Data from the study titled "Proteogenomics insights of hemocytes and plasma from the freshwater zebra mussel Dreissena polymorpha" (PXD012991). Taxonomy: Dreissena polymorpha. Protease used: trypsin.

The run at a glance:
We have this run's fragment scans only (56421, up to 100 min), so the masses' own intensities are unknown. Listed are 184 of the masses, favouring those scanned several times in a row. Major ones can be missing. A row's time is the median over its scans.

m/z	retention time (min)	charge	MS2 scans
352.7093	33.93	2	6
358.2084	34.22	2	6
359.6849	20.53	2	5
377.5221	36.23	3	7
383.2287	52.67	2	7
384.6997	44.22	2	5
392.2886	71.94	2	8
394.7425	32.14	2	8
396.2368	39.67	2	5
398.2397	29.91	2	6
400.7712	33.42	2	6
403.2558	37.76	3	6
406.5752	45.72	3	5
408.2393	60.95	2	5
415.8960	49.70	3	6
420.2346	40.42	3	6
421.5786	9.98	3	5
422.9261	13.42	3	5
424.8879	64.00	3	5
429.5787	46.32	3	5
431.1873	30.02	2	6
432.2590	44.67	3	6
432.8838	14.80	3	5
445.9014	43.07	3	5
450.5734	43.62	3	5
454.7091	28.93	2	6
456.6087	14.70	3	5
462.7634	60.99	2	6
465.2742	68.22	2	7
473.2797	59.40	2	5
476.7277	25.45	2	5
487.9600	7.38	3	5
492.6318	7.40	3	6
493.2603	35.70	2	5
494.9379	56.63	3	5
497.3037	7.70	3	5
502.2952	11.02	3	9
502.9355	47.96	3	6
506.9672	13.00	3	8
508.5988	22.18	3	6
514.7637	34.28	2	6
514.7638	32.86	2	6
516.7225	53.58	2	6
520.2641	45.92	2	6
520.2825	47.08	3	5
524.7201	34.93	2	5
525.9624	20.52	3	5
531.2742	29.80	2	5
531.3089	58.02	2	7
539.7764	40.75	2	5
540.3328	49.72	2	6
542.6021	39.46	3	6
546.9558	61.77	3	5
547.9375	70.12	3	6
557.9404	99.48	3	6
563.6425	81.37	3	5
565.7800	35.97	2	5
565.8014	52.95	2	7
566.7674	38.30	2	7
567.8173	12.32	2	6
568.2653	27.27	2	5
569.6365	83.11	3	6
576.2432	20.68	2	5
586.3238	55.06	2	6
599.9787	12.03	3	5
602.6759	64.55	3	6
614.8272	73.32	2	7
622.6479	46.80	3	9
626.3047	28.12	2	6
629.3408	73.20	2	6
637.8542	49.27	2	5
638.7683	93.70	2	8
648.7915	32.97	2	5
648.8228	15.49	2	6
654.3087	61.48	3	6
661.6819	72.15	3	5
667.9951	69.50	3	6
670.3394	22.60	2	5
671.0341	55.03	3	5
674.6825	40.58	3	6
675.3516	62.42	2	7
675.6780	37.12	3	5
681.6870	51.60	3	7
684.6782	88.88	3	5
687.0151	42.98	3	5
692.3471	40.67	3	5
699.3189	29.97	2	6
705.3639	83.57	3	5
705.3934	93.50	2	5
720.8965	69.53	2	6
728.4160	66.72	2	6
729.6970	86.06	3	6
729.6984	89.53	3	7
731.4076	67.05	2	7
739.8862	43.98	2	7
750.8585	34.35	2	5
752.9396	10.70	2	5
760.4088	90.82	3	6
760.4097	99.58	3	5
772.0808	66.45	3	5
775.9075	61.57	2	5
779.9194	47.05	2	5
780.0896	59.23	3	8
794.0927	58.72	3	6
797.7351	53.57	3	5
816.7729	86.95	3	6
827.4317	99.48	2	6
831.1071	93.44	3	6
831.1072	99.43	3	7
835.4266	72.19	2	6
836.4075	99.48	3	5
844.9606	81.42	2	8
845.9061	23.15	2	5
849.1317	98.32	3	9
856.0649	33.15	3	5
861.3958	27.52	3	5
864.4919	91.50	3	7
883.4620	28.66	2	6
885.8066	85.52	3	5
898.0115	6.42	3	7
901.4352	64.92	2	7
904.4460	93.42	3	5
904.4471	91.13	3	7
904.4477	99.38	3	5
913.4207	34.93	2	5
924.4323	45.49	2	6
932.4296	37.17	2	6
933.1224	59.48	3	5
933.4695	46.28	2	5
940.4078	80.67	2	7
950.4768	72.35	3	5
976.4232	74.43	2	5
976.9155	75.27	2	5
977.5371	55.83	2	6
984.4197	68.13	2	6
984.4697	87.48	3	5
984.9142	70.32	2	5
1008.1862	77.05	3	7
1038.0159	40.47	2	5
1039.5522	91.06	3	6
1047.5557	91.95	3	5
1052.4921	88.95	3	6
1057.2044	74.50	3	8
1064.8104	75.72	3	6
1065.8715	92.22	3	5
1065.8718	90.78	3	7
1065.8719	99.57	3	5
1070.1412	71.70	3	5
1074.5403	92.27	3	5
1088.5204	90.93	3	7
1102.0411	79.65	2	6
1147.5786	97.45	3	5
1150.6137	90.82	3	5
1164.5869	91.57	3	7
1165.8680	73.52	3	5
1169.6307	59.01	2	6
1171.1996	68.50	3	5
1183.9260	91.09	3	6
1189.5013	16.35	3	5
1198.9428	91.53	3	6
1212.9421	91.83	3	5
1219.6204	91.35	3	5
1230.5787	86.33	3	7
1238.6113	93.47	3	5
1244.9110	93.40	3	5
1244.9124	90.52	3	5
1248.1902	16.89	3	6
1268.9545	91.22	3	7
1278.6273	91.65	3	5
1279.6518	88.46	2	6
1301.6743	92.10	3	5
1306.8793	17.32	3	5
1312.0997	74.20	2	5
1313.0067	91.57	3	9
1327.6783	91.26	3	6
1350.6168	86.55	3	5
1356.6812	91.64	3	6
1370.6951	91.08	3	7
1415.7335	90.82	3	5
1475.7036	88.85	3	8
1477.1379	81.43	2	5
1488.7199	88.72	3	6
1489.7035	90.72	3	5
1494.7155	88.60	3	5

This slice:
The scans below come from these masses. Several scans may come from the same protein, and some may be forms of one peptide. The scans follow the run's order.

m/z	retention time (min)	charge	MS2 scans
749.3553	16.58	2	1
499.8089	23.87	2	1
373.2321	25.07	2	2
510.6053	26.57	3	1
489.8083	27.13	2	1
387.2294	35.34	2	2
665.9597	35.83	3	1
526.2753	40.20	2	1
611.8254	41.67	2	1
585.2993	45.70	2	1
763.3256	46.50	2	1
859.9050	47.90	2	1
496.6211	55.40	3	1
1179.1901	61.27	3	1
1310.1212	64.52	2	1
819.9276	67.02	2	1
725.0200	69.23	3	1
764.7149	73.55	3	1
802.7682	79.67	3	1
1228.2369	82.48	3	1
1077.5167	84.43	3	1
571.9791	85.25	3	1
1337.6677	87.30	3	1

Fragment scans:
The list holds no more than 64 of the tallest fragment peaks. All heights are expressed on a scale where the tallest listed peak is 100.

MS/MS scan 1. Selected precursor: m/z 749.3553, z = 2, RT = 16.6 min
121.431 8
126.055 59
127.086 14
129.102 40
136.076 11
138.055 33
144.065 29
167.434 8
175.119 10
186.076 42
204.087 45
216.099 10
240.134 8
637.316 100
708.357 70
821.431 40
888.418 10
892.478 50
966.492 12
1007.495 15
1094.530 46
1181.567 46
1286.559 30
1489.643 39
Candidates:
1) TSQSSDALAPNGHGR 0.99
From: Synaptogyrin (DPMN_036210, A0A9D4RL96)
Labelled peaks:
* 175.119 = y1
* 216.099 = int. SQ
* 637.316 = y6
* 708.357 = y7
* 821.431 = y8
* 892.478 = y9
* 1007.495 = y10
* 1094.530 = y11
* 1181.567 = y12

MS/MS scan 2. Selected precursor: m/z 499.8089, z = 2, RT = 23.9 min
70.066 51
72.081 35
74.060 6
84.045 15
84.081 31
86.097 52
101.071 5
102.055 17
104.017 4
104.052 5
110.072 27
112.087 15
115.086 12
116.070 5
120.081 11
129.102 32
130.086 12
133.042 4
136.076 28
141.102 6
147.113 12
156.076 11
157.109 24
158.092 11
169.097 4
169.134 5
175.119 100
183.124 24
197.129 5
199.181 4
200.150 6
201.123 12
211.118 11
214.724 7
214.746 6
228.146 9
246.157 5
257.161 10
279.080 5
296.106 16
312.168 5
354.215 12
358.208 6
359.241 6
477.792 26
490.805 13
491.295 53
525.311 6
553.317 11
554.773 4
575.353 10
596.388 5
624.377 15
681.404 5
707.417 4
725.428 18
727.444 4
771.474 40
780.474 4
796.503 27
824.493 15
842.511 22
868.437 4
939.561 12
Candidates:
1) RAPVTVTVR 0.99
From: Homeobox domain-containing protein (DPMN_163819, A0A9D4EWJ1)
Labelled peaks:
* 70.066 = P immonium
* 72.081 = V immonium
* 74.060 = T immonium
* 112.087 = R-NH3 immonium
* 141.102 = int. AP-CO
* 157.109 = y1-H2O
* 158.092 = y1-NH3
* 169.097 = int. AP
* 169.134 = int. PV-CO
* 175.119 = y1
* 197.129 = int. PV
* 200.150 = a2
* 201.123 = int. VT
* 211.118 = b2-NH3
* 228.146 = b2
* 257.161 = y2-NH3
* 354.215 = b7-H2O++
* 358.208 = y3-NH3
* 490.805 = precursor-H2O++
* 491.295 = precursor-NH3++
* 525.311 = b5
* 575.353 = y5
* 596.388 = a6
* 624.377 = b6
* 707.417 = b7-H2O
* 725.428 = b7
* 771.474 = y7
* 796.503 = a8
* 824.493 = b8
* 842.511 = y8

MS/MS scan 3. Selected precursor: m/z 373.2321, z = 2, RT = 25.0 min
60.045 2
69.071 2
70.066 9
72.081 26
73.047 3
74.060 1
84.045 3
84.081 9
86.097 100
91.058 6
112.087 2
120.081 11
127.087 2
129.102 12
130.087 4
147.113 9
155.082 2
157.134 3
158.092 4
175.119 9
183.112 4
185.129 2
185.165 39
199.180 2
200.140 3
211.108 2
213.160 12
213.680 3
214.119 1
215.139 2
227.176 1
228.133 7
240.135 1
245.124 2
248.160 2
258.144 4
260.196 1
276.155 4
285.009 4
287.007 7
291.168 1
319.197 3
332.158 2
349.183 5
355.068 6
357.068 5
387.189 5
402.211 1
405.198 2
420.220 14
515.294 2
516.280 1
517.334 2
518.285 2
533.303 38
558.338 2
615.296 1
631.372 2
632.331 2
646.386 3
Candidates:
1) VILASSR 0.85
From: Translocon Sec61/SecY plug domain-containing protein (DPMN_023268, A0A9D4RBL5)
Labelled peaks:
* 60.045 = S immonium
* 72.081 = V immonium
* 86.097 = L/I immonium
* 112.087 = R-NH3 immonium
* 157.134 = int. LA-CO
* 158.092 = y1-NH3
* 175.119 = y1
* 185.129 = int. LA
* 185.165 = a2
* 199.180 = int. IL-CO
* 213.160 = b2
* 227.176 = int. IL
* 245.124 = y2-NH3
* 332.158 = y3-NH3
* 349.183 = y3
* 402.211 = y4-H2O
* 420.220 = y4
* 515.294 = y5-H2O
* 516.280 = y5-NH3
* 533.303 = y5
* 646.386 = y6

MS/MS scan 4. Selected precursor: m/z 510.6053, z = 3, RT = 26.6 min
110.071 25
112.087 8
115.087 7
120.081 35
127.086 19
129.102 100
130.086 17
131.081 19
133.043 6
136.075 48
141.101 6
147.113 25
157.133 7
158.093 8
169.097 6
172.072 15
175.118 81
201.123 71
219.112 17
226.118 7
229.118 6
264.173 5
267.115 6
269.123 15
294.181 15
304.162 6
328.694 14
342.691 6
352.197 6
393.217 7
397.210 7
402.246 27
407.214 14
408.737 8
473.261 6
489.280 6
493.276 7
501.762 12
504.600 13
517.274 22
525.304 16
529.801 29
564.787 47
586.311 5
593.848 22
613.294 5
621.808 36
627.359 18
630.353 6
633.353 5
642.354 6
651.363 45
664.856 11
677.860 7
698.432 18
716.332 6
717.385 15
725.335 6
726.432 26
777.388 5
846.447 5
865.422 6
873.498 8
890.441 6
Candidates:
1) LRREEESLDNIR 0.99
From: RNA helicase (DPMN_128977, A0A9D4H1T6)
Labelled peaks:
* 112.087 = R-NH3 immonium
* 127.086 = b2-NH3++
* 158.093 = y1-NH3
* 175.118 = y1
* 342.691 = b5++
* 402.246 = y3
* 407.214 = b6++
* 504.600 = precursor-H2O+++
* 517.274 = y4
* 564.787 = b9++
* 613.294 = b10-NH3++
* 621.808 = b10++
* 630.353 = y5
* 717.385 = y6

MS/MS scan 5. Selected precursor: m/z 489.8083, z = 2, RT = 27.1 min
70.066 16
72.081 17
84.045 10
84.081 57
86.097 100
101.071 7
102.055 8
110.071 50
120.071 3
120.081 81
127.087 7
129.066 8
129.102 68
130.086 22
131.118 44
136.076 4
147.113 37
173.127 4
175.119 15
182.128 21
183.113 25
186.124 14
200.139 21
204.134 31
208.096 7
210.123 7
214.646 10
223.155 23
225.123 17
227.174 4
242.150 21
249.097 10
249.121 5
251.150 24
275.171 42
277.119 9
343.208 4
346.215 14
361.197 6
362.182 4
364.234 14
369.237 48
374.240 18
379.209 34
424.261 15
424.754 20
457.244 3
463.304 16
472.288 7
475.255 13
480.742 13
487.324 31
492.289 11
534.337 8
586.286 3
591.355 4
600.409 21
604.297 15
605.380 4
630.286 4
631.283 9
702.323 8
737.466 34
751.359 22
Candidates:
1) LQHIIVAGK 0.99
From: Chloride intracellular channel (DPMN_043868, A0A9D4D3I0)
Labelled peaks:
* 72.081 = V immonium
* 84.045 = Q-NH3 immonium
* 84.081 = K-NH3 immonium
* 86.097 = L/I immonium
* 101.071 = Q immonium
* 110.071 = H immonium
* 129.066 = int. AG
* 129.102 = y1-H2O
* 130.086 = y1-NH3
* 147.113 = y1
* 186.124 = y2-H2O
* 204.134 = y2
* 223.155 = int. HI-CO
* 225.123 = b2-NH3
* 227.174 = int. II
* 242.150 = b2
* 251.150 = int. HI
* 275.171 = y3
* 361.197 = b3-H2O
* 362.182 = b3-NH3
* 364.234 = int. HII
* 369.237 = y7++
* 374.240 = y4
* 379.209 = b3
* 424.754 = y8-NH3++
* 463.304 = int. HIIV
* 487.324 = y5
* 492.289 = b4
* 600.409 = y6
* 605.380 = b5
* 737.466 = y7

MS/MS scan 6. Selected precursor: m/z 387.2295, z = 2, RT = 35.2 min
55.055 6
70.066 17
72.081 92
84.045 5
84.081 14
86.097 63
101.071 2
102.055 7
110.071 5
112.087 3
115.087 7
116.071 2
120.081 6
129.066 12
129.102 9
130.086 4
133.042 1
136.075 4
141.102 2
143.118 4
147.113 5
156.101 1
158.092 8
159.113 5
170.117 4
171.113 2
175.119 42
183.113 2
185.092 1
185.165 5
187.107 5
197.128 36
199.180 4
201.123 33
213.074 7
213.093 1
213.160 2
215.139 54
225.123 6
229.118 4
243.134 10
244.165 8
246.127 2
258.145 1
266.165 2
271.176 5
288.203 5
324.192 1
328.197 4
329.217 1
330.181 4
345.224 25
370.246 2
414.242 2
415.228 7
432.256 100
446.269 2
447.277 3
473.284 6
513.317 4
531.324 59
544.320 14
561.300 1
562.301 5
Candidates:
1) IVESGIR 0.15
2) VIESGIR 0.10
Another sequence also explains some of the peaks.
Labelled peaks (top candidate):
* 72.081 = V immonium
* 84.045 = E-H2O immonium
* 86.097 = L/I immonium
* 102.055 = E immonium
* 112.087 = R-NH3 immonium
* 143.118 = int. GI-CO
* 158.092 = y1-NH3
* 171.113 = int. GI
* 175.119 = y1
* 185.165 = a2
* 201.123 = int. VE-CO
* 213.160 = b2
* 229.118 = int. VE
* 258.145 = int. SGI
* 271.176 = y2-NH3
* 288.203 = y2
* 324.192 = b3-H2O
* 328.197 = y3-NH3
* 345.224 = y3
* 414.242 = y4-H2O
* 415.228 = y4-NH3
* 432.256 = y4
* 561.300 = y5

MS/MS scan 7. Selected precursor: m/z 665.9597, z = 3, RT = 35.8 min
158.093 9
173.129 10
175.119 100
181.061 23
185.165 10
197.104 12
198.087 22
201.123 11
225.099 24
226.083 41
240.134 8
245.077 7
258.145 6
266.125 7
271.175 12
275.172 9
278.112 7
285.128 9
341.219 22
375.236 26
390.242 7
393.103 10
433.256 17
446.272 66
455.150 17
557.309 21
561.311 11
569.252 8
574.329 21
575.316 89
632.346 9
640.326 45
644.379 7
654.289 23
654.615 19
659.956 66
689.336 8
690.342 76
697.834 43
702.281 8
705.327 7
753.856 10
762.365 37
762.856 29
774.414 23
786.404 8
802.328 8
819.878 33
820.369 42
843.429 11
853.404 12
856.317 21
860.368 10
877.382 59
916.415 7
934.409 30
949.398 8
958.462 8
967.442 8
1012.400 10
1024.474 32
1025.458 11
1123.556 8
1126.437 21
Candidates:
1) QNDDEDRVGNYDEASIR 0.99
From: Zasp-like motif domain-containing protein (DPMN_024817, A0A9D4LQ89)
Labelled peaks:
* 158.093 = y1-NH3
* 173.129 = int. SI-CO
* 175.119 = y1
* 201.123 = int. SI
* 225.099 = b2-H2O
* 226.083 = b2-NH3
* 245.077 = int. DE
* 271.175 = y2-NH3
* 278.112 = int. NY
* 375.236 = y3
* 446.272 = y4
* 455.150 = b4-H2O
* 557.309 = y5-H2O
* 575.316 = y5
* 640.326 = y11++
* 659.956 = precursor-H2O+++
* 689.336 = y12-NH3++
* 690.342 = y6
* 697.834 = y12++
* 702.281 = b12-H2O++
* 753.856 = y13-NH3++
* 762.365 = y13++
* 802.328 = b14-H2O++
* 819.878 = y14++
* 853.404 = y7
* 856.317 = b7-NH3
* 877.382 = y15++
* 934.409 = y16++
* 967.442 = y8
* 1012.400 = b9-NH3
* 1024.474 = y9
* 1123.556 = y10
* 1126.437 = b10-NH3

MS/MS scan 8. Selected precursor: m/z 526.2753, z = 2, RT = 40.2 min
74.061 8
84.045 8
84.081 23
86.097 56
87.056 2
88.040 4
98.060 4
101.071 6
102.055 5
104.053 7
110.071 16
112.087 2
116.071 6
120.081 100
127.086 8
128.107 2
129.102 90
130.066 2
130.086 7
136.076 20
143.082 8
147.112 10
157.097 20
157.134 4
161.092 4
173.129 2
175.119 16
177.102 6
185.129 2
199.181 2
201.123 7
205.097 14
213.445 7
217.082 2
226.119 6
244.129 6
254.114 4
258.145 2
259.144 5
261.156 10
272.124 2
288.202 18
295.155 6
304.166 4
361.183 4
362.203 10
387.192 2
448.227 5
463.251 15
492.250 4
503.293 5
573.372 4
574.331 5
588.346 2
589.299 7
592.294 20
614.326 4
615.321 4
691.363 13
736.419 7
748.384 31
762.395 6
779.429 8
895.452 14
Candidates:
1) GVFGVETTNK 0.99
From: Chloride intracellular channel (DPMN_043868, A0A9D4D3I0)
Labelled peaks:
* 74.061 = T immonium
* 84.045 = E-H2O immonium
* 84.081 = K-NH3 immonium
* 87.056 = N immonium
* 102.055 = E immonium
* 120.081 = F immonium
* 129.102 = a2
* 130.086 = y1-NH3
* 147.112 = y1
* 157.097 = b2
* 177.102 = int. FG-CO
* 205.097 = int. FG
* 244.129 = y2-NH3
* 261.156 = y2
* 304.166 = b3
* 361.183 = b4
* 362.203 = y3
* 448.227 = y8++
* 463.251 = y4
* 589.299 = b6
* 592.294 = y5
* 691.363 = y6
* 748.384 = y7
* 895.452 = y8

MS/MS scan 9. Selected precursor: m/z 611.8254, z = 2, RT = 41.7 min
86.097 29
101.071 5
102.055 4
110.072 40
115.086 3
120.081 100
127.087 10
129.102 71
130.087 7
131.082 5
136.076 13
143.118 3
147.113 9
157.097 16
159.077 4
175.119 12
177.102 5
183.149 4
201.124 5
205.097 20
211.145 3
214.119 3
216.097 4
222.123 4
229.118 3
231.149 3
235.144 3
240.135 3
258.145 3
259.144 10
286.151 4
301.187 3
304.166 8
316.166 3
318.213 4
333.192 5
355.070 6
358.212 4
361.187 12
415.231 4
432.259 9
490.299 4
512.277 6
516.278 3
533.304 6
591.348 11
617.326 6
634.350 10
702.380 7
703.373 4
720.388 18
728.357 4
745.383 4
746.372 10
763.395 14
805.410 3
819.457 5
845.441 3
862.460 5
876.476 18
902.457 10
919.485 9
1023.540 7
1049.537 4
Compared with scan 8, the neutral mass is about 171.10 Da heavier. Recurring here: scan 8's b2, b3, b4 and y1. Shifted by that mass: that scan's y2 to 432.259 (y3 here), y3 to 533.304 (y4 here), y4 to 634.350 (y5 here), y5 to 763.395 (y6 here), y6 to 862.460 (y7 here).
Candidates:
1) GVFGVETTNK[Carbamyl]K 0.90
From: Chloride intracellular channel (DPMN_043868, A0A9D4D3I0)
Labelled peaks:
* 102.055 = E immonium
* 120.081 = F immonium
* 129.102 = a2
* 130.087 = y1-NH3
* 147.113 = y1
* 157.097 = b2
* 177.102 = int. FG-CO
* 201.124 = int. VE-CO
* 205.097 = int. FG
* 216.097 = int. TN
* 229.118 = int. VE
* 286.151 = b3-H2O
* 301.187 = y2-NH3
* 304.166 = b3
* 318.213 = y2
* 333.192 = a4
* 361.187 = b4
* 415.231 = y3-NH3
* 432.259 = y3
* 516.278 = y4-NH3
* 533.304 = y4
* 617.326 = y5-NH3
* 634.350 = y5
* 745.383 = y6-H2O
* 746.372 = y6-NH3
* 763.395 = y6
* 845.441 = y7-NH3
* 862.460 = y7
* 902.457 = y8-NH3
* 919.485 = y8

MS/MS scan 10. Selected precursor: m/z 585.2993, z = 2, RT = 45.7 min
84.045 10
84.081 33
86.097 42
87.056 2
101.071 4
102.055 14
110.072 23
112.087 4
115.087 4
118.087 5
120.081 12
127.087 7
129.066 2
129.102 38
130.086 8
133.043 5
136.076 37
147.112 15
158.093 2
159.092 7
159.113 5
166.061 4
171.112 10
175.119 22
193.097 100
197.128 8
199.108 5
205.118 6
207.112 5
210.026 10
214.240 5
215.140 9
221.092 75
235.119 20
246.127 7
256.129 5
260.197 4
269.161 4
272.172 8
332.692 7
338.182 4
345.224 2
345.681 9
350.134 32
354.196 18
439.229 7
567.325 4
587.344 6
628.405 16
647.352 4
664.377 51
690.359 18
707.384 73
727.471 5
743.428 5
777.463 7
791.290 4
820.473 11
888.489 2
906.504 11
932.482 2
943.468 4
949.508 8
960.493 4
Candidates:
1) GYEIPK[Carbamyl]TYR 0.85
From: Chloride intracellular channel (DPMN_043868, A0A9D4D3I0)
Labelled peaks:
* 84.045 = E-H2O immonium
* 86.097 = L/I immonium
* 102.055 = E immonium
* 112.087 = R-NH3 immonium
* 136.076 = Y immonium
* 158.093 = y1-NH3
* 175.119 = y1
* 193.097 = a2
* 221.092 = b2
* 269.161 = int. PK[Carbamyl]
* 338.182 = y2
* 345.681 = y5-NH3++
* 350.134 = b3
* 354.196 = y5++
* 439.229 = y3
* 690.359 = y5-NH3
* 707.384 = y5
* 820.473 = y6
* 932.482 = y7-NH3
* 949.508 = y7

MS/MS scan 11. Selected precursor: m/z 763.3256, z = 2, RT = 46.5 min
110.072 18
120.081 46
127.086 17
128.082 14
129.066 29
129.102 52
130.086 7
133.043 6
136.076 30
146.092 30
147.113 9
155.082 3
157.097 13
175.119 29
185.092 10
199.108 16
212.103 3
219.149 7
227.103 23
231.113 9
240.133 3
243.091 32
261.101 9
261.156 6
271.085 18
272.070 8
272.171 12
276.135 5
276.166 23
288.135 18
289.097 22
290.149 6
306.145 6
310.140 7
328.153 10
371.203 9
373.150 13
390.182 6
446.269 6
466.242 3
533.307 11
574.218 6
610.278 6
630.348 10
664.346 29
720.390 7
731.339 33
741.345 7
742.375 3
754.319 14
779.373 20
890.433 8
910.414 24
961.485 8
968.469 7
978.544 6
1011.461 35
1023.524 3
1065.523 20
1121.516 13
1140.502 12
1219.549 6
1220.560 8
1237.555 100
Candidates:
1) QC[Carbamidomethyl]PETMDMSASIR 0.99
From: VPS13-like middle region domain-containing protein (DPMN_028970, A0A9D4LY91)
Labelled peaks:
* 133.043 = C(cam) immonium
* 175.119 = y1
* 261.101 = a2
* 271.085 = b2-H2O
* 272.070 = b2-NH3
* 289.097 = b2
* 310.140 = int. PET-H2O
* 328.153 = int. PET
* 446.269 = y4
* 533.307 = y5
* 574.218 = int. PETMD
* 610.278 = y11-H2O++
* 664.346 = y6
* 754.319 = precursor-H2O++
* 779.373 = y7
* 910.414 = y8
* 1011.461 = y9
* 1140.502 = y10
* 1219.549 = y11-H2O
* 1220.560 = y11-H2O iso1
* 1237.555 = y11

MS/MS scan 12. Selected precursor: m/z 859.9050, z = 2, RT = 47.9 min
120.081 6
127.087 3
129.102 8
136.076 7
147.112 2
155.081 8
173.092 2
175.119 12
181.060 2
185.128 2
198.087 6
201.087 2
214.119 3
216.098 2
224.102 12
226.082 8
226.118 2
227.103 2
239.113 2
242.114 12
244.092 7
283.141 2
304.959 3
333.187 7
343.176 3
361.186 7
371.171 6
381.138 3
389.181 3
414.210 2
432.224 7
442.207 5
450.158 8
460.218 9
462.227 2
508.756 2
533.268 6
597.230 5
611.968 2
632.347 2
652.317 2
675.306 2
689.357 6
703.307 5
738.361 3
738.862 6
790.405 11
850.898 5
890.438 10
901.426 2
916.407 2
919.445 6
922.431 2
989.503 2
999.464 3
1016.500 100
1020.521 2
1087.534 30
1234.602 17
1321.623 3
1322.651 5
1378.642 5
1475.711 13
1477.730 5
Candidates:
1) QDPGSFAPETGVAEASR 0.99
From: Maltase (DPMN_083432, A0A9D3Y8W0)
Labelled peaks:
* 120.081 = F immonium
* 127.087 = int. PG-CO
* 155.081 = int. PG
* 173.092 = int. AE-CO
* 175.119 = y1
* 201.087 = int. AE
* 216.098 = a2
* 224.102 = int. PGS-H2O
* 226.082 = b2-H2O
* 227.103 = int. PE
* 242.114 = int. PGS
* 244.092 = b2
* 333.187 = y3
* 381.138 = b4-NH3
* 389.181 = int. PGSF
* 460.218 = int. PGSFA
* 462.227 = y4
* 508.756 = y10++
* 533.268 = y5
* 652.317 = y13-H2O++
* 675.306 = a7
* 689.357 = y7
* 703.307 = b7
* 738.361 = y15++
* 790.405 = y8
* 850.898 = precursor-H2O++
* 901.426 = y9-H2O
* 919.445 = y9
* 999.464 = y10-NH3
* 1016.500 = y10
* 1087.534 = y11
* 1234.602 = y12
* 1321.623 = y13
* 1378.642 = y14
* 1475.711 = y15

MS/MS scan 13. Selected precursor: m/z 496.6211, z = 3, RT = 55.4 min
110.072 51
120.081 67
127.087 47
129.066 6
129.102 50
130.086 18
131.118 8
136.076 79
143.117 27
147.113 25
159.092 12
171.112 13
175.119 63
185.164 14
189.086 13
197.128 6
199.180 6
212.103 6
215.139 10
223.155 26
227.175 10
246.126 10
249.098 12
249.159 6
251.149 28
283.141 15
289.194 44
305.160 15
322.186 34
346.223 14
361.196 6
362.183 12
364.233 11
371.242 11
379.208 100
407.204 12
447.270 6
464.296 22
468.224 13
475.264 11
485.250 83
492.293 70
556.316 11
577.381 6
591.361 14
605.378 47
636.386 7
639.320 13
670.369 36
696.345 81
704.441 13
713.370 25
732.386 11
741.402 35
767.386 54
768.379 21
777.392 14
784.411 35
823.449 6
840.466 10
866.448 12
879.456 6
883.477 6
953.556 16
Compared with scan 5, the neutral mass is about 509.24 Da heavier. Shared peaks include that scan's b3, b4 and b5. Moved by the same mass: that scan's y2 to 713.370 (y5 here), y3 to 784.411 (y6 here), y4 to 883.477 (y7 here).
Candidates:
1) LQHIIVAGK[Carbamyl]YFR 0.90
From: Chloride intracellular channel (DPMN_043868, A0A9D4D3I0)
Labelled peaks:
* 110.072 = H immonium
* 120.081 = F immonium
* 129.066 = int. AG
* 136.076 = Y immonium
* 143.117 = int. VA-CO
* 171.112 = int. VA
* 175.119 = y1
* 199.180 = int. II-CO
* 223.155 = int. HI-CO
* 227.175 = int. II
* 251.149 = int. HI
* 305.160 = y2-NH3
* 322.186 = y2
* 361.196 = b3-H2O
* 362.183 = b3-NH3
* 364.233 = int. HII
* 379.208 = b3
* 464.296 = a4
* 468.224 = y3-NH3
* 475.264 = b4-NH3
* 485.250 = y3
* 492.293 = b4
* 577.381 = a5
* 605.378 = b5
* 639.320 = y4-NH3
* 696.345 = y5-NH3
* 704.441 = b6
* 713.370 = y5
* 767.386 = y6-NH3
* 784.411 = y6
* 866.448 = y7-NH3
* 883.477 = y7

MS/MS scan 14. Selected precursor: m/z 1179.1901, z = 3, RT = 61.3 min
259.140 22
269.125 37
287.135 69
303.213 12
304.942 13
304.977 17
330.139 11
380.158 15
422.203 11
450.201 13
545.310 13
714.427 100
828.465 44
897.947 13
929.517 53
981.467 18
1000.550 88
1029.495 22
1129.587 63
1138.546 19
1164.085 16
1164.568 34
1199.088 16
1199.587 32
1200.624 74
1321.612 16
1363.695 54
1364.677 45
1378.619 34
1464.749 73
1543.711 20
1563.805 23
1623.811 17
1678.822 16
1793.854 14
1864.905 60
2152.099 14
Candidates:
1) SAGAYDDVDEDASSTSVADDVTYAEATNPTNVRK isolated at M+1 0.99
From: Uncharacterized protein (DPMN_164669, A0A9D4IVU8)
Labelled peaks:
* 259.140 = a4
* 269.125 = b4-H2O
* 287.135 = b4
* 303.213 = y2
* 422.203 = a5
* 450.201 = b5
* 714.427 = y6
* 828.465 = y7
* 929.517 = y8
* 1000.550 = y9
* 1129.587 = y10
* 1199.088 = y23++
* 1199.587 = y23++ iso1
* 1200.624 = y11
* 1363.695 = y12
* 1378.619 = y26++
* 1464.749 = y13
* 1563.805 = y14
* 1678.822 = y15
* 1793.854 = y16
* 1864.905 = y17

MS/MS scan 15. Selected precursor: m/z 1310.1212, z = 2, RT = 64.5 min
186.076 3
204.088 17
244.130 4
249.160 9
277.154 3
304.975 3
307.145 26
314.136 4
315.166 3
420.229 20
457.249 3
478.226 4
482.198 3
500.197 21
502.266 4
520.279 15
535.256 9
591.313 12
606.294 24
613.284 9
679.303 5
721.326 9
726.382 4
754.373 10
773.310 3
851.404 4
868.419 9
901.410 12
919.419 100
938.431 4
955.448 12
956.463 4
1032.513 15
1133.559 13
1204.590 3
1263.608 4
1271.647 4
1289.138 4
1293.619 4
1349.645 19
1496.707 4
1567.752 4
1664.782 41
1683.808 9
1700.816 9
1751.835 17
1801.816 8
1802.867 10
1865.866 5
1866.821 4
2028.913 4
Candidates:
1) YLKDAYNSPAFSETLPTDADLC[Carbamidomethyl]K 0.99
From: Chloride intracellular channel (DPMN_043868, A0A9D4D3I0)
Labelled peaks:
* 244.130 = int. KD
* 249.160 = a2
* 277.154 = b2
* 307.145 = y2
* 314.136 = int. PTD
* 315.166 = int. KDA
* 420.229 = y3
* 500.197 = int. PTDAD
* 502.266 = b4-H2O
* 520.279 = b4
* 535.256 = y4
* 591.313 = b5
* 606.294 = y5
* 613.284 = int. PTDADL
* 721.326 = y6
* 726.382 = a6
* 754.373 = b6
* 851.404 = b7-NH3
* 868.419 = b7
* 901.410 = y8-H2O
* 919.419 = y8
* 938.431 = b8-NH3
* 955.448 = b8
* 1032.513 = y9
* 1133.559 = y10
* 1349.645 = y12
* 1496.707 = y13
* 1567.752 = y14
* 1664.782 = y15
* 1683.808 = b15-NH3
* 1700.816 = b15
* 1751.835 = y16
* 1865.866 = y17
* 2028.913 = y18

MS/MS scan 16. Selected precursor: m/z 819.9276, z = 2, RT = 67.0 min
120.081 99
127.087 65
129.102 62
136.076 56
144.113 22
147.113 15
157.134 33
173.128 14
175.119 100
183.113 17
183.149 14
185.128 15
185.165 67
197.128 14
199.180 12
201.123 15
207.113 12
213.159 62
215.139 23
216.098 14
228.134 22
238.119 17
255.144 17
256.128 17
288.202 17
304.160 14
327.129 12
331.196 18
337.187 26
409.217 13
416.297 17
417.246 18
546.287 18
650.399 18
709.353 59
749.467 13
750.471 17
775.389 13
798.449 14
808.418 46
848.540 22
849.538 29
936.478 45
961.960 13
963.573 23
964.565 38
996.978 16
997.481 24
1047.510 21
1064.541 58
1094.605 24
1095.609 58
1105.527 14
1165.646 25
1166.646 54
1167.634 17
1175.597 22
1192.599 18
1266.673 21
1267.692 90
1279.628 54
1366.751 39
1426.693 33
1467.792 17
Candidates:
1) VLFSQQQVYELER 0.99
From: Homeobox domain-containing protein (DPMN_163819, A0A9D4EWJ1)
Labelled peaks:
* 120.081 = F immonium
* 136.076 = Y immonium
* 175.119 = y1
* 185.165 = a2
* 213.159 = b2
* 216.098 = int. SQ
* 228.134 = int. QV
* 304.160 = y2
* 417.246 = y3
* 546.287 = y4
* 709.353 = y5
* 808.418 = y6
* 936.478 = y7
* 1047.510 = y8-NH3
* 1064.541 = y8
* 1192.599 = y9
* 1279.628 = y10
* 1426.693 = y11

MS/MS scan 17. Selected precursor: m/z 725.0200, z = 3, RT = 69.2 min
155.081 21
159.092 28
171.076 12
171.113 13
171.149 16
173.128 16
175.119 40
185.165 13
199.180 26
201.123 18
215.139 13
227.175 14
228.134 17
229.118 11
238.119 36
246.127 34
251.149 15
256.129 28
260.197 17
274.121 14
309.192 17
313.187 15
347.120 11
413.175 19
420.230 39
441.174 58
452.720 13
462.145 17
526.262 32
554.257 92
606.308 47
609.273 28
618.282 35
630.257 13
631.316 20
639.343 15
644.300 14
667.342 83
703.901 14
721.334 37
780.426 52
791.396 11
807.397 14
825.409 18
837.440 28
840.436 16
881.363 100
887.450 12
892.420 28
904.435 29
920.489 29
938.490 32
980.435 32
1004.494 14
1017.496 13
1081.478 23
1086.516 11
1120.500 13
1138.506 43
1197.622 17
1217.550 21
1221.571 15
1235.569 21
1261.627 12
Candidates:
1) STDHILIGTPGTVC[Carbamidomethyl]DWC[Carbamidomethyl]LK 0.99
From: RNA helicase (DPMN_128977, A0A9D4H1T6)
Labelled peaks:
* 155.081 = int. PG
* 159.092 = W immonium
* 171.076 = b2-H2O
* 171.113 = int. IG
* 173.128 = int. TV-CO
* 199.180 = int. IL-CO
* 201.123 = int. TV
* 227.175 = int. IL
* 238.119 = int. GTP-H2O
* 246.127 = int. C[Carbamidomethyl]L-CO
* 251.149 = int. HI
* 256.129 = int. GTP
* 260.197 = y2
* 274.121 = int. C[Carbamidomethyl]L
* 347.120 = int. WC[Carbamidomethyl]
* 413.175 = a4
* 420.230 = y3
* 441.174 = b4
* 462.145 = int. C[Carbamidomethyl]DW
* 526.262 = a5
* 554.257 = b5
* 606.308 = y4
* 609.273 = y10-H2O++
* 618.282 = y10++
* 630.257 = int. PGTVC[Carbamidomethyl]D
* 639.343 = a6
* 667.342 = b6
* 721.334 = y5
* 780.426 = b7
* 837.440 = b8
* 881.363 = y6
* 920.489 = b9-H2O
* 938.490 = b9
* 980.435 = y7
* 1081.478 = y8
* 1120.500 = y9-H2O
* 1138.506 = y9
* 1217.550 = y10-H2O

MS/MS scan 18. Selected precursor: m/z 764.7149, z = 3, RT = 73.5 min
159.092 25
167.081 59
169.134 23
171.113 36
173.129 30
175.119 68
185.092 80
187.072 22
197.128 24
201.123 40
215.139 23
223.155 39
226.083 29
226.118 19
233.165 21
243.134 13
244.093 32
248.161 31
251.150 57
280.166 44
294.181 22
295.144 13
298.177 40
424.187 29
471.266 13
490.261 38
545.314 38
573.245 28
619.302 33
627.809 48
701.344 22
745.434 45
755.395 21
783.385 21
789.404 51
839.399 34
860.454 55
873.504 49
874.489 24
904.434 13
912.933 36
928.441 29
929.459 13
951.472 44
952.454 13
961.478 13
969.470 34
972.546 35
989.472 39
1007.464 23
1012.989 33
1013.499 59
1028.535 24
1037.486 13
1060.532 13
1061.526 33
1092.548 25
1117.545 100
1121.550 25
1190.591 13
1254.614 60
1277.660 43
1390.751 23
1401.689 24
Candidates:
1) VAPSLFFEFHGAEAGLENQTK 0.99
From: Probable D-lactate dehydrogenase, mitochondrial (DPMN_171111, A0A9D4IDV7)
Labelled peaks:
* 171.113 = b2
* 248.161 = y2
* 280.166 = int. PSL-H2O
* 298.177 = int. PSL
* 424.187 = int. FFE
* 490.261 = y4
* 619.302 = y5
* 627.809 = y12++
* 701.344 = y13++
* 789.404 = y7
* 839.399 = y15++
* 860.454 = y8
* 904.434 = y16-NH3++
* 912.933 = y16++
* 969.470 = y17++
* 989.472 = y9
* 1012.989 = y18++
* 1013.499 = y18++ iso1
* 1060.532 = y10
* 1061.526 = y19++
* 1117.545 = y11
* 1254.614 = y12
* 1401.689 = y13

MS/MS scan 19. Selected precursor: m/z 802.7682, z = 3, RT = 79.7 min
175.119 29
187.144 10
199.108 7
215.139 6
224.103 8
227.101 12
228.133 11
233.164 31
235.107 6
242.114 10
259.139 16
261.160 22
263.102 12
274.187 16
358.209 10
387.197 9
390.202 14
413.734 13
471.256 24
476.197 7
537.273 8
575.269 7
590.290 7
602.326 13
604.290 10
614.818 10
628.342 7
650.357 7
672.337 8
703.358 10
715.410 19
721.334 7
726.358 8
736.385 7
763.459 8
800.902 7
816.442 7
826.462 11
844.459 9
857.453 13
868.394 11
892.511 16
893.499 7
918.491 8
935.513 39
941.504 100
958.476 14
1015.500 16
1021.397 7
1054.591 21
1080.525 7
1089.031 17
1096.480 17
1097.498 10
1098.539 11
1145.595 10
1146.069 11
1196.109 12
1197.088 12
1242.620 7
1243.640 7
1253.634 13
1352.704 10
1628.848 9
Candidates:
1) FLEFIKPFC[Carbamidomethyl]AVLPEISKPDR 0.99
From: Translocon Sec61/SecY plug domain-containing protein (DPMN_023268, A0A9D4RBL5)
Labelled peaks:
* 175.119 = y1
* 199.108 = int. PE-CO
* 227.101 = int. PE
* 233.164 = a2
* 261.160 = b2
* 358.209 = y6++
* 387.197 = y3
* 390.202 = b3
* 471.256 = y8++
* 476.197 = int. PFC[Carbamidomethyl]A
* 537.273 = b4
* 575.269 = int. PFC[Carbamidomethyl]AV
* 602.326 = y5
* 650.357 = b5
* 715.410 = y6
* 844.459 = y7
* 935.513 = y16++
* 941.504 = y8
* 1054.591 = y9
* 1253.634 = b10
* 1352.704 = b11
* 1628.848 = y14

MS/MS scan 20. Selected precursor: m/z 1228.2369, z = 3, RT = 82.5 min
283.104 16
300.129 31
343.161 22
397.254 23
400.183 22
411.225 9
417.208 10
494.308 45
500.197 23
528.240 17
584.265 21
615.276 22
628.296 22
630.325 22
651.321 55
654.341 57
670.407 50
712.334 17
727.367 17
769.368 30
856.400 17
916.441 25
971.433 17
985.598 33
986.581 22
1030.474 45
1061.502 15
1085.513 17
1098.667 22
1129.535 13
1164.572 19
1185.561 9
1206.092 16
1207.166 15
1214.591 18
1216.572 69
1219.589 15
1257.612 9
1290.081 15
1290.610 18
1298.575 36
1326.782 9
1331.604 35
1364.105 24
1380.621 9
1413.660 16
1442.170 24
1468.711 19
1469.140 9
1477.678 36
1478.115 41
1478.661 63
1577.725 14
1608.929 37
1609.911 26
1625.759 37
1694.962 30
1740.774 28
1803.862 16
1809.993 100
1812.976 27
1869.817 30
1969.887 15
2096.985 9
Candidates:
1) DINGQSIAGVMPESADKVEDFFDSVNFDC[Carbamidomethyl]PHLK isolated at M+1 0.99
From: Chloride intracellular channel (DPMN_043868, A0A9D4D3I0)
Labelled peaks:
* 300.129 = int. NGQ
* 343.161 = b3
* 397.254 = y3
* 400.183 = b4
* 494.308 = y4
* 500.197 = int. PESAD
* 528.240 = b5
* 615.276 = b6
* 628.296 = int. PESADK
* 654.341 = y5
* 769.368 = y6
* 856.400 = b9
* 916.441 = y7
* 1030.474 = y8
* 1129.535 = y9
* 1185.561 = y20++
* 1216.572 = y10
* 1290.081 = y22-NH3++
* 1298.575 = y22++
* 1331.604 = y11
* 1364.105 = y23++
* 1413.660 = y24++
* 1442.170 = y25++
* 1469.140 = y26-NH3++
* 1477.678 = y26++
* 1478.661 = y12
* 1577.725 = y28++
* 1625.759 = y13
* 1740.774 = y14
* 1869.817 = y15
* 2096.985 = y17

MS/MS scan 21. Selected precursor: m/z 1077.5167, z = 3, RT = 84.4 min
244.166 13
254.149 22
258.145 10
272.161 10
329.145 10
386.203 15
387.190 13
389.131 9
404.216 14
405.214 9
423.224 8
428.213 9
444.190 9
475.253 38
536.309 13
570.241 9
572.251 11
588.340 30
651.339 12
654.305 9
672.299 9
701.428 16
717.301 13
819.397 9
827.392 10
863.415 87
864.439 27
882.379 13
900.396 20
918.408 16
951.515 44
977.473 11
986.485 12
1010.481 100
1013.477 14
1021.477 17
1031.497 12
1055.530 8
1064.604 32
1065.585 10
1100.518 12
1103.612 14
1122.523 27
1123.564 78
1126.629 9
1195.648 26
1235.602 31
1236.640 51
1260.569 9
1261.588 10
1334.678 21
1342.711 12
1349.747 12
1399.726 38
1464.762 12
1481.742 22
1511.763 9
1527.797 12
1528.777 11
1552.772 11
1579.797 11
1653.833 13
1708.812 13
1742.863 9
Candidates:
1) ASLIDNETQGAC[Carbamidomethyl]PMSQQGFMLSYILAQEK 0.90
From: Chloride intracellular channel (DPMN_043868, A0A9D4D3I0)
Labelled peaks:
* 244.166 = a3
* 254.149 = b3-H2O
* 258.145 = y2-H2O
* 272.161 = b3
* 329.145 = int. AQE
* 386.203 = y3-H2O
* 387.190 = y3-NH3
* 389.131 = int. C[Carbamidomethyl]PM
* 404.216 = y3
* 444.190 = int. PMSQ
* 475.253 = y4
* 572.251 = int. PMSQQ
* 588.340 = y5
* 701.428 = y6
* 827.392 = b8-NH3
* 863.415 = y15-NH3++
* 951.515 = y8
* 977.473 = y17-NH3++
* 1064.604 = y9
* 1100.518 = b11
* 1195.648 = y10
* 1235.602 = y22-H2O++
* 1260.569 = b12
* 1342.711 = y11
* 1399.726 = y12
* 1527.797 = y13
* 1742.863 = y15

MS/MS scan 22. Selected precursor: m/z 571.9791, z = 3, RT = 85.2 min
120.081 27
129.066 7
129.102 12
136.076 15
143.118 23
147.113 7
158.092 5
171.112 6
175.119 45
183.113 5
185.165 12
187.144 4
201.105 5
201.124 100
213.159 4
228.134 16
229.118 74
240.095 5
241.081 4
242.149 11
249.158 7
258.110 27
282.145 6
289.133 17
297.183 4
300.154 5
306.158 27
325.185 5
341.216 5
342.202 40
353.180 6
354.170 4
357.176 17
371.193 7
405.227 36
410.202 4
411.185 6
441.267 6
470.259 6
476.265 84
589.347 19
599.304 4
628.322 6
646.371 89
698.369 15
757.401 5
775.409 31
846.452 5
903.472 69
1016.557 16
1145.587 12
Candidates:
1) DLLVQEIGAEGLAVMR 0.99
From: Probable D-lactate dehydrogenase, mitochondrial (DPMN_171111, A0A9D4IDV7)
Labelled peaks:
* 129.066 = int. GA
* 143.118 = int. IG-CO
* 158.092 = y1-NH3
* 171.112 = int. IG
* 175.119 = y1
* 185.165 = int. LV-CO
* 201.124 = a2
* 213.159 = int. LV
* 228.134 = int. VQ
* 229.118 = b2
* 240.095 = int. QE-H2O
* 242.149 = int. IGA
* 258.110 = int. QE
* 282.145 = int. EIG-H2O
* 289.133 = y2-NH3
* 300.154 = int. EIG
* 306.158 = y2
* 341.216 = int. LVQ
* 342.202 = b3
* 353.180 = int. QEI-H2O
* 357.176 = int. VQE
* 371.193 = int. QEI
* 405.227 = y3
* 441.267 = b4
* 470.259 = int. LVQE
* 476.265 = y4
* 589.347 = y5
* 628.322 = y12-H2O++
* 646.371 = y6
* 698.369 = b6
* 757.401 = y7-H2O
* 775.409 = y7
* 846.452 = y8
* 903.472 = y9
* 1016.557 = y10
* 1145.587 = y11

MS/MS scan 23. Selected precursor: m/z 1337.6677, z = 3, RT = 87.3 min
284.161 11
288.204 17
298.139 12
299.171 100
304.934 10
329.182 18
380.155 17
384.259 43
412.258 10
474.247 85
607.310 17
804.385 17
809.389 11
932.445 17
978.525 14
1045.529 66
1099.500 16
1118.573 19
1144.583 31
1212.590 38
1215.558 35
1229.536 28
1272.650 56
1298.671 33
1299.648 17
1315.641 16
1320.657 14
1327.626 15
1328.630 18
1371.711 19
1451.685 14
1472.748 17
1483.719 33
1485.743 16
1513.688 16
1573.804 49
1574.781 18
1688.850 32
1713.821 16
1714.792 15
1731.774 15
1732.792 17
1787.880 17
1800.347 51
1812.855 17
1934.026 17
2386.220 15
Candidates:
1) LQGIPEATISATC[Carbamidomethyl]HFPDVQSAVDTTVQVLQC[Carbamidomethyl]GIPMAR 0.90
From: Probable D-lactate dehydrogenase, mitochondrial (DPMN_171111, A0A9D4IDV7)
Labelled peaks:
* 298.139 = int. PEA
* 299.171 = b3
* 329.182 = int. TVQ
* 384.259 = a4
* 412.258 = b4
* 474.247 = y4
* 804.385 = y7
* 932.445 = y8
* 1045.529 = y9
* 1144.583 = y10
* 1272.650 = y11
* 1320.657 = b25++
* 1371.711 = y12
* 1472.748 = y13
* 1483.719 = b28++
* 1573.804 = y14
* 1688.850 = y15
* 1787.880 = y16
* 1800.347 = y33++

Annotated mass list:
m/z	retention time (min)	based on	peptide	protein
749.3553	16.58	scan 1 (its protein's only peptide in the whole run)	TSQSSDALAPNGHGR	Synaptogyrin (A0A9D4RL96) (rests on one peptide)
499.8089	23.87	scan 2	RAPVTVTVR	Homeobox domain-containing protein (A0A9D4EWJ1)
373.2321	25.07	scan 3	VILASSR	Translocon Sec61/SecY plug domain-containing protein (A0A9D4RBL5)
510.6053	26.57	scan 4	LRREEESLDNIR	RNA helicase (A0A9D4H1T6)
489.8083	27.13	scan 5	LQHIIVAGK	Chloride intracellular channel (A0A9D4D3I0)
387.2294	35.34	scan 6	IVESGIR (only a guess)	-
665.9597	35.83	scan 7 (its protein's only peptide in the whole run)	QNDDEDRVGNYDEASIR	Zasp-like motif domain-containing protein (A0A9D4LQ89) (rests on one peptide)
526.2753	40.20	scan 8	GVFGVETTNK	Chloride intracellular channel (A0A9D4D3I0)
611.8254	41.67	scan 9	GVFGVETTNK[Carbamyl]K	Chloride intracellular channel (A0A9D4D3I0)
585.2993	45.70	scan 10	GYEIPK[Carbamyl]TYR	Chloride intracellular channel (A0A9D4D3I0)
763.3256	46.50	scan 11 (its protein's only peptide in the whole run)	QC[Carbamidomethyl]PETMDMSASIR	VPS13-like middle region domain-containing protein (A0A9D4LY91) (rests on one peptide)
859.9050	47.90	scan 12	QDPGSFAPETGVAEASR	Maltase (A0A9D3Y8W0)
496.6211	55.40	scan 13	LQHIIVAGK[Carbamyl]YFR	Chloride intracellular channel (A0A9D4D3I0)
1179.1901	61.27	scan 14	SAGAYDDVDEDASSTSVADDVTYAEATNPTNVRK isolated at M+1	Uncharacterized protein (A0A9D4IVU8)
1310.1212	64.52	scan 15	YLKDAYNSPAFSETLPTDADLC[Carbamidomethyl]K	Chloride intracellular channel (A0A9D4D3I0)
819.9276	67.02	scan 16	VLFSQQQVYELER	Homeobox domain-containing protein (A0A9D4EWJ1)
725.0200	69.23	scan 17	STDHILIGTPGTVC[Carbamidomethyl]DWC[Carbamidomethyl]LK	RNA helicase (A0A9D4H1T6)
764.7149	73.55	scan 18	VAPSLFFEFHGAEAGLENQTK	Probable D-lactate dehydrogenase, mitochondrial (A0A9D4IDV7)
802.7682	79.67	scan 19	FLEFIKPFC[Carbamidomethyl]AVLPEISKPDR	Translocon Sec61/SecY plug domain-containing protein (A0A9D4RBL5)
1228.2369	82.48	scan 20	DINGQSIAGVMPESADKVEDFFDSVNFDC[Carbamidomethyl]PHLK isolated at M+1	Chloride intracellular channel (A0A9D4D3I0)
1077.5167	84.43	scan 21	ASLIDNETQGAC[Carbamidomethyl]PMSQQGFMLSYILAQEK	Chloride intracellular channel (A0A9D4D3I0)
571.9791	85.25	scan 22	DLLVQEIGAEGLAVMR	Probable D-lactate dehydrogenase, mitochondrial (A0A9D4IDV7)
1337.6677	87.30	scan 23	LQGIPEATISATC[Carbamidomethyl]HFPDVQSAVDTTVQVLQC[Carbamidomethyl]GIPMAR	Probable D-lactate dehydrogenase, mitochondrial (A0A9D4IDV7)

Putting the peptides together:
- Scans 2 and 16: 2 peptides of Homeobox domain-containing protein (DPMN_163819, A0A9D4EWJ1). These scans cover residues 244-256 and 313-321 of its 391 residues.
- Scans 3 and 19: 2 peptides of Translocon Sec61/SecY plug domain-containing protein (DPMN_023268, A0A9D4RBL5). These scans cover residues 5-24 and 67-73 of its 476 residues.
- Scans 4 and 17: 2 peptides of RNA helicase (DPMN_128977, A0A9D4H1T6). These scans cover residues 221-239 and 310-321 of its 493 residues.
- Scans 5, 8, 9, 10, 13, 15, 20 and 21: 8 peptides of Chloride intracellular channel (DPMN_043868, A0A9D4D3I0). These scans cover residues 30-58, 95-127, 195-215, 220-242 and 263-273 of its 303 residues.
- Scans 18, 22 and 23: 3 peptides of Probable D-lactate dehydrogenase, mitochondrial (DPMN_171111, A0A9D4IDV7). These scans cover residues 225-261, 283-303 and 437-452 of its 471 residues.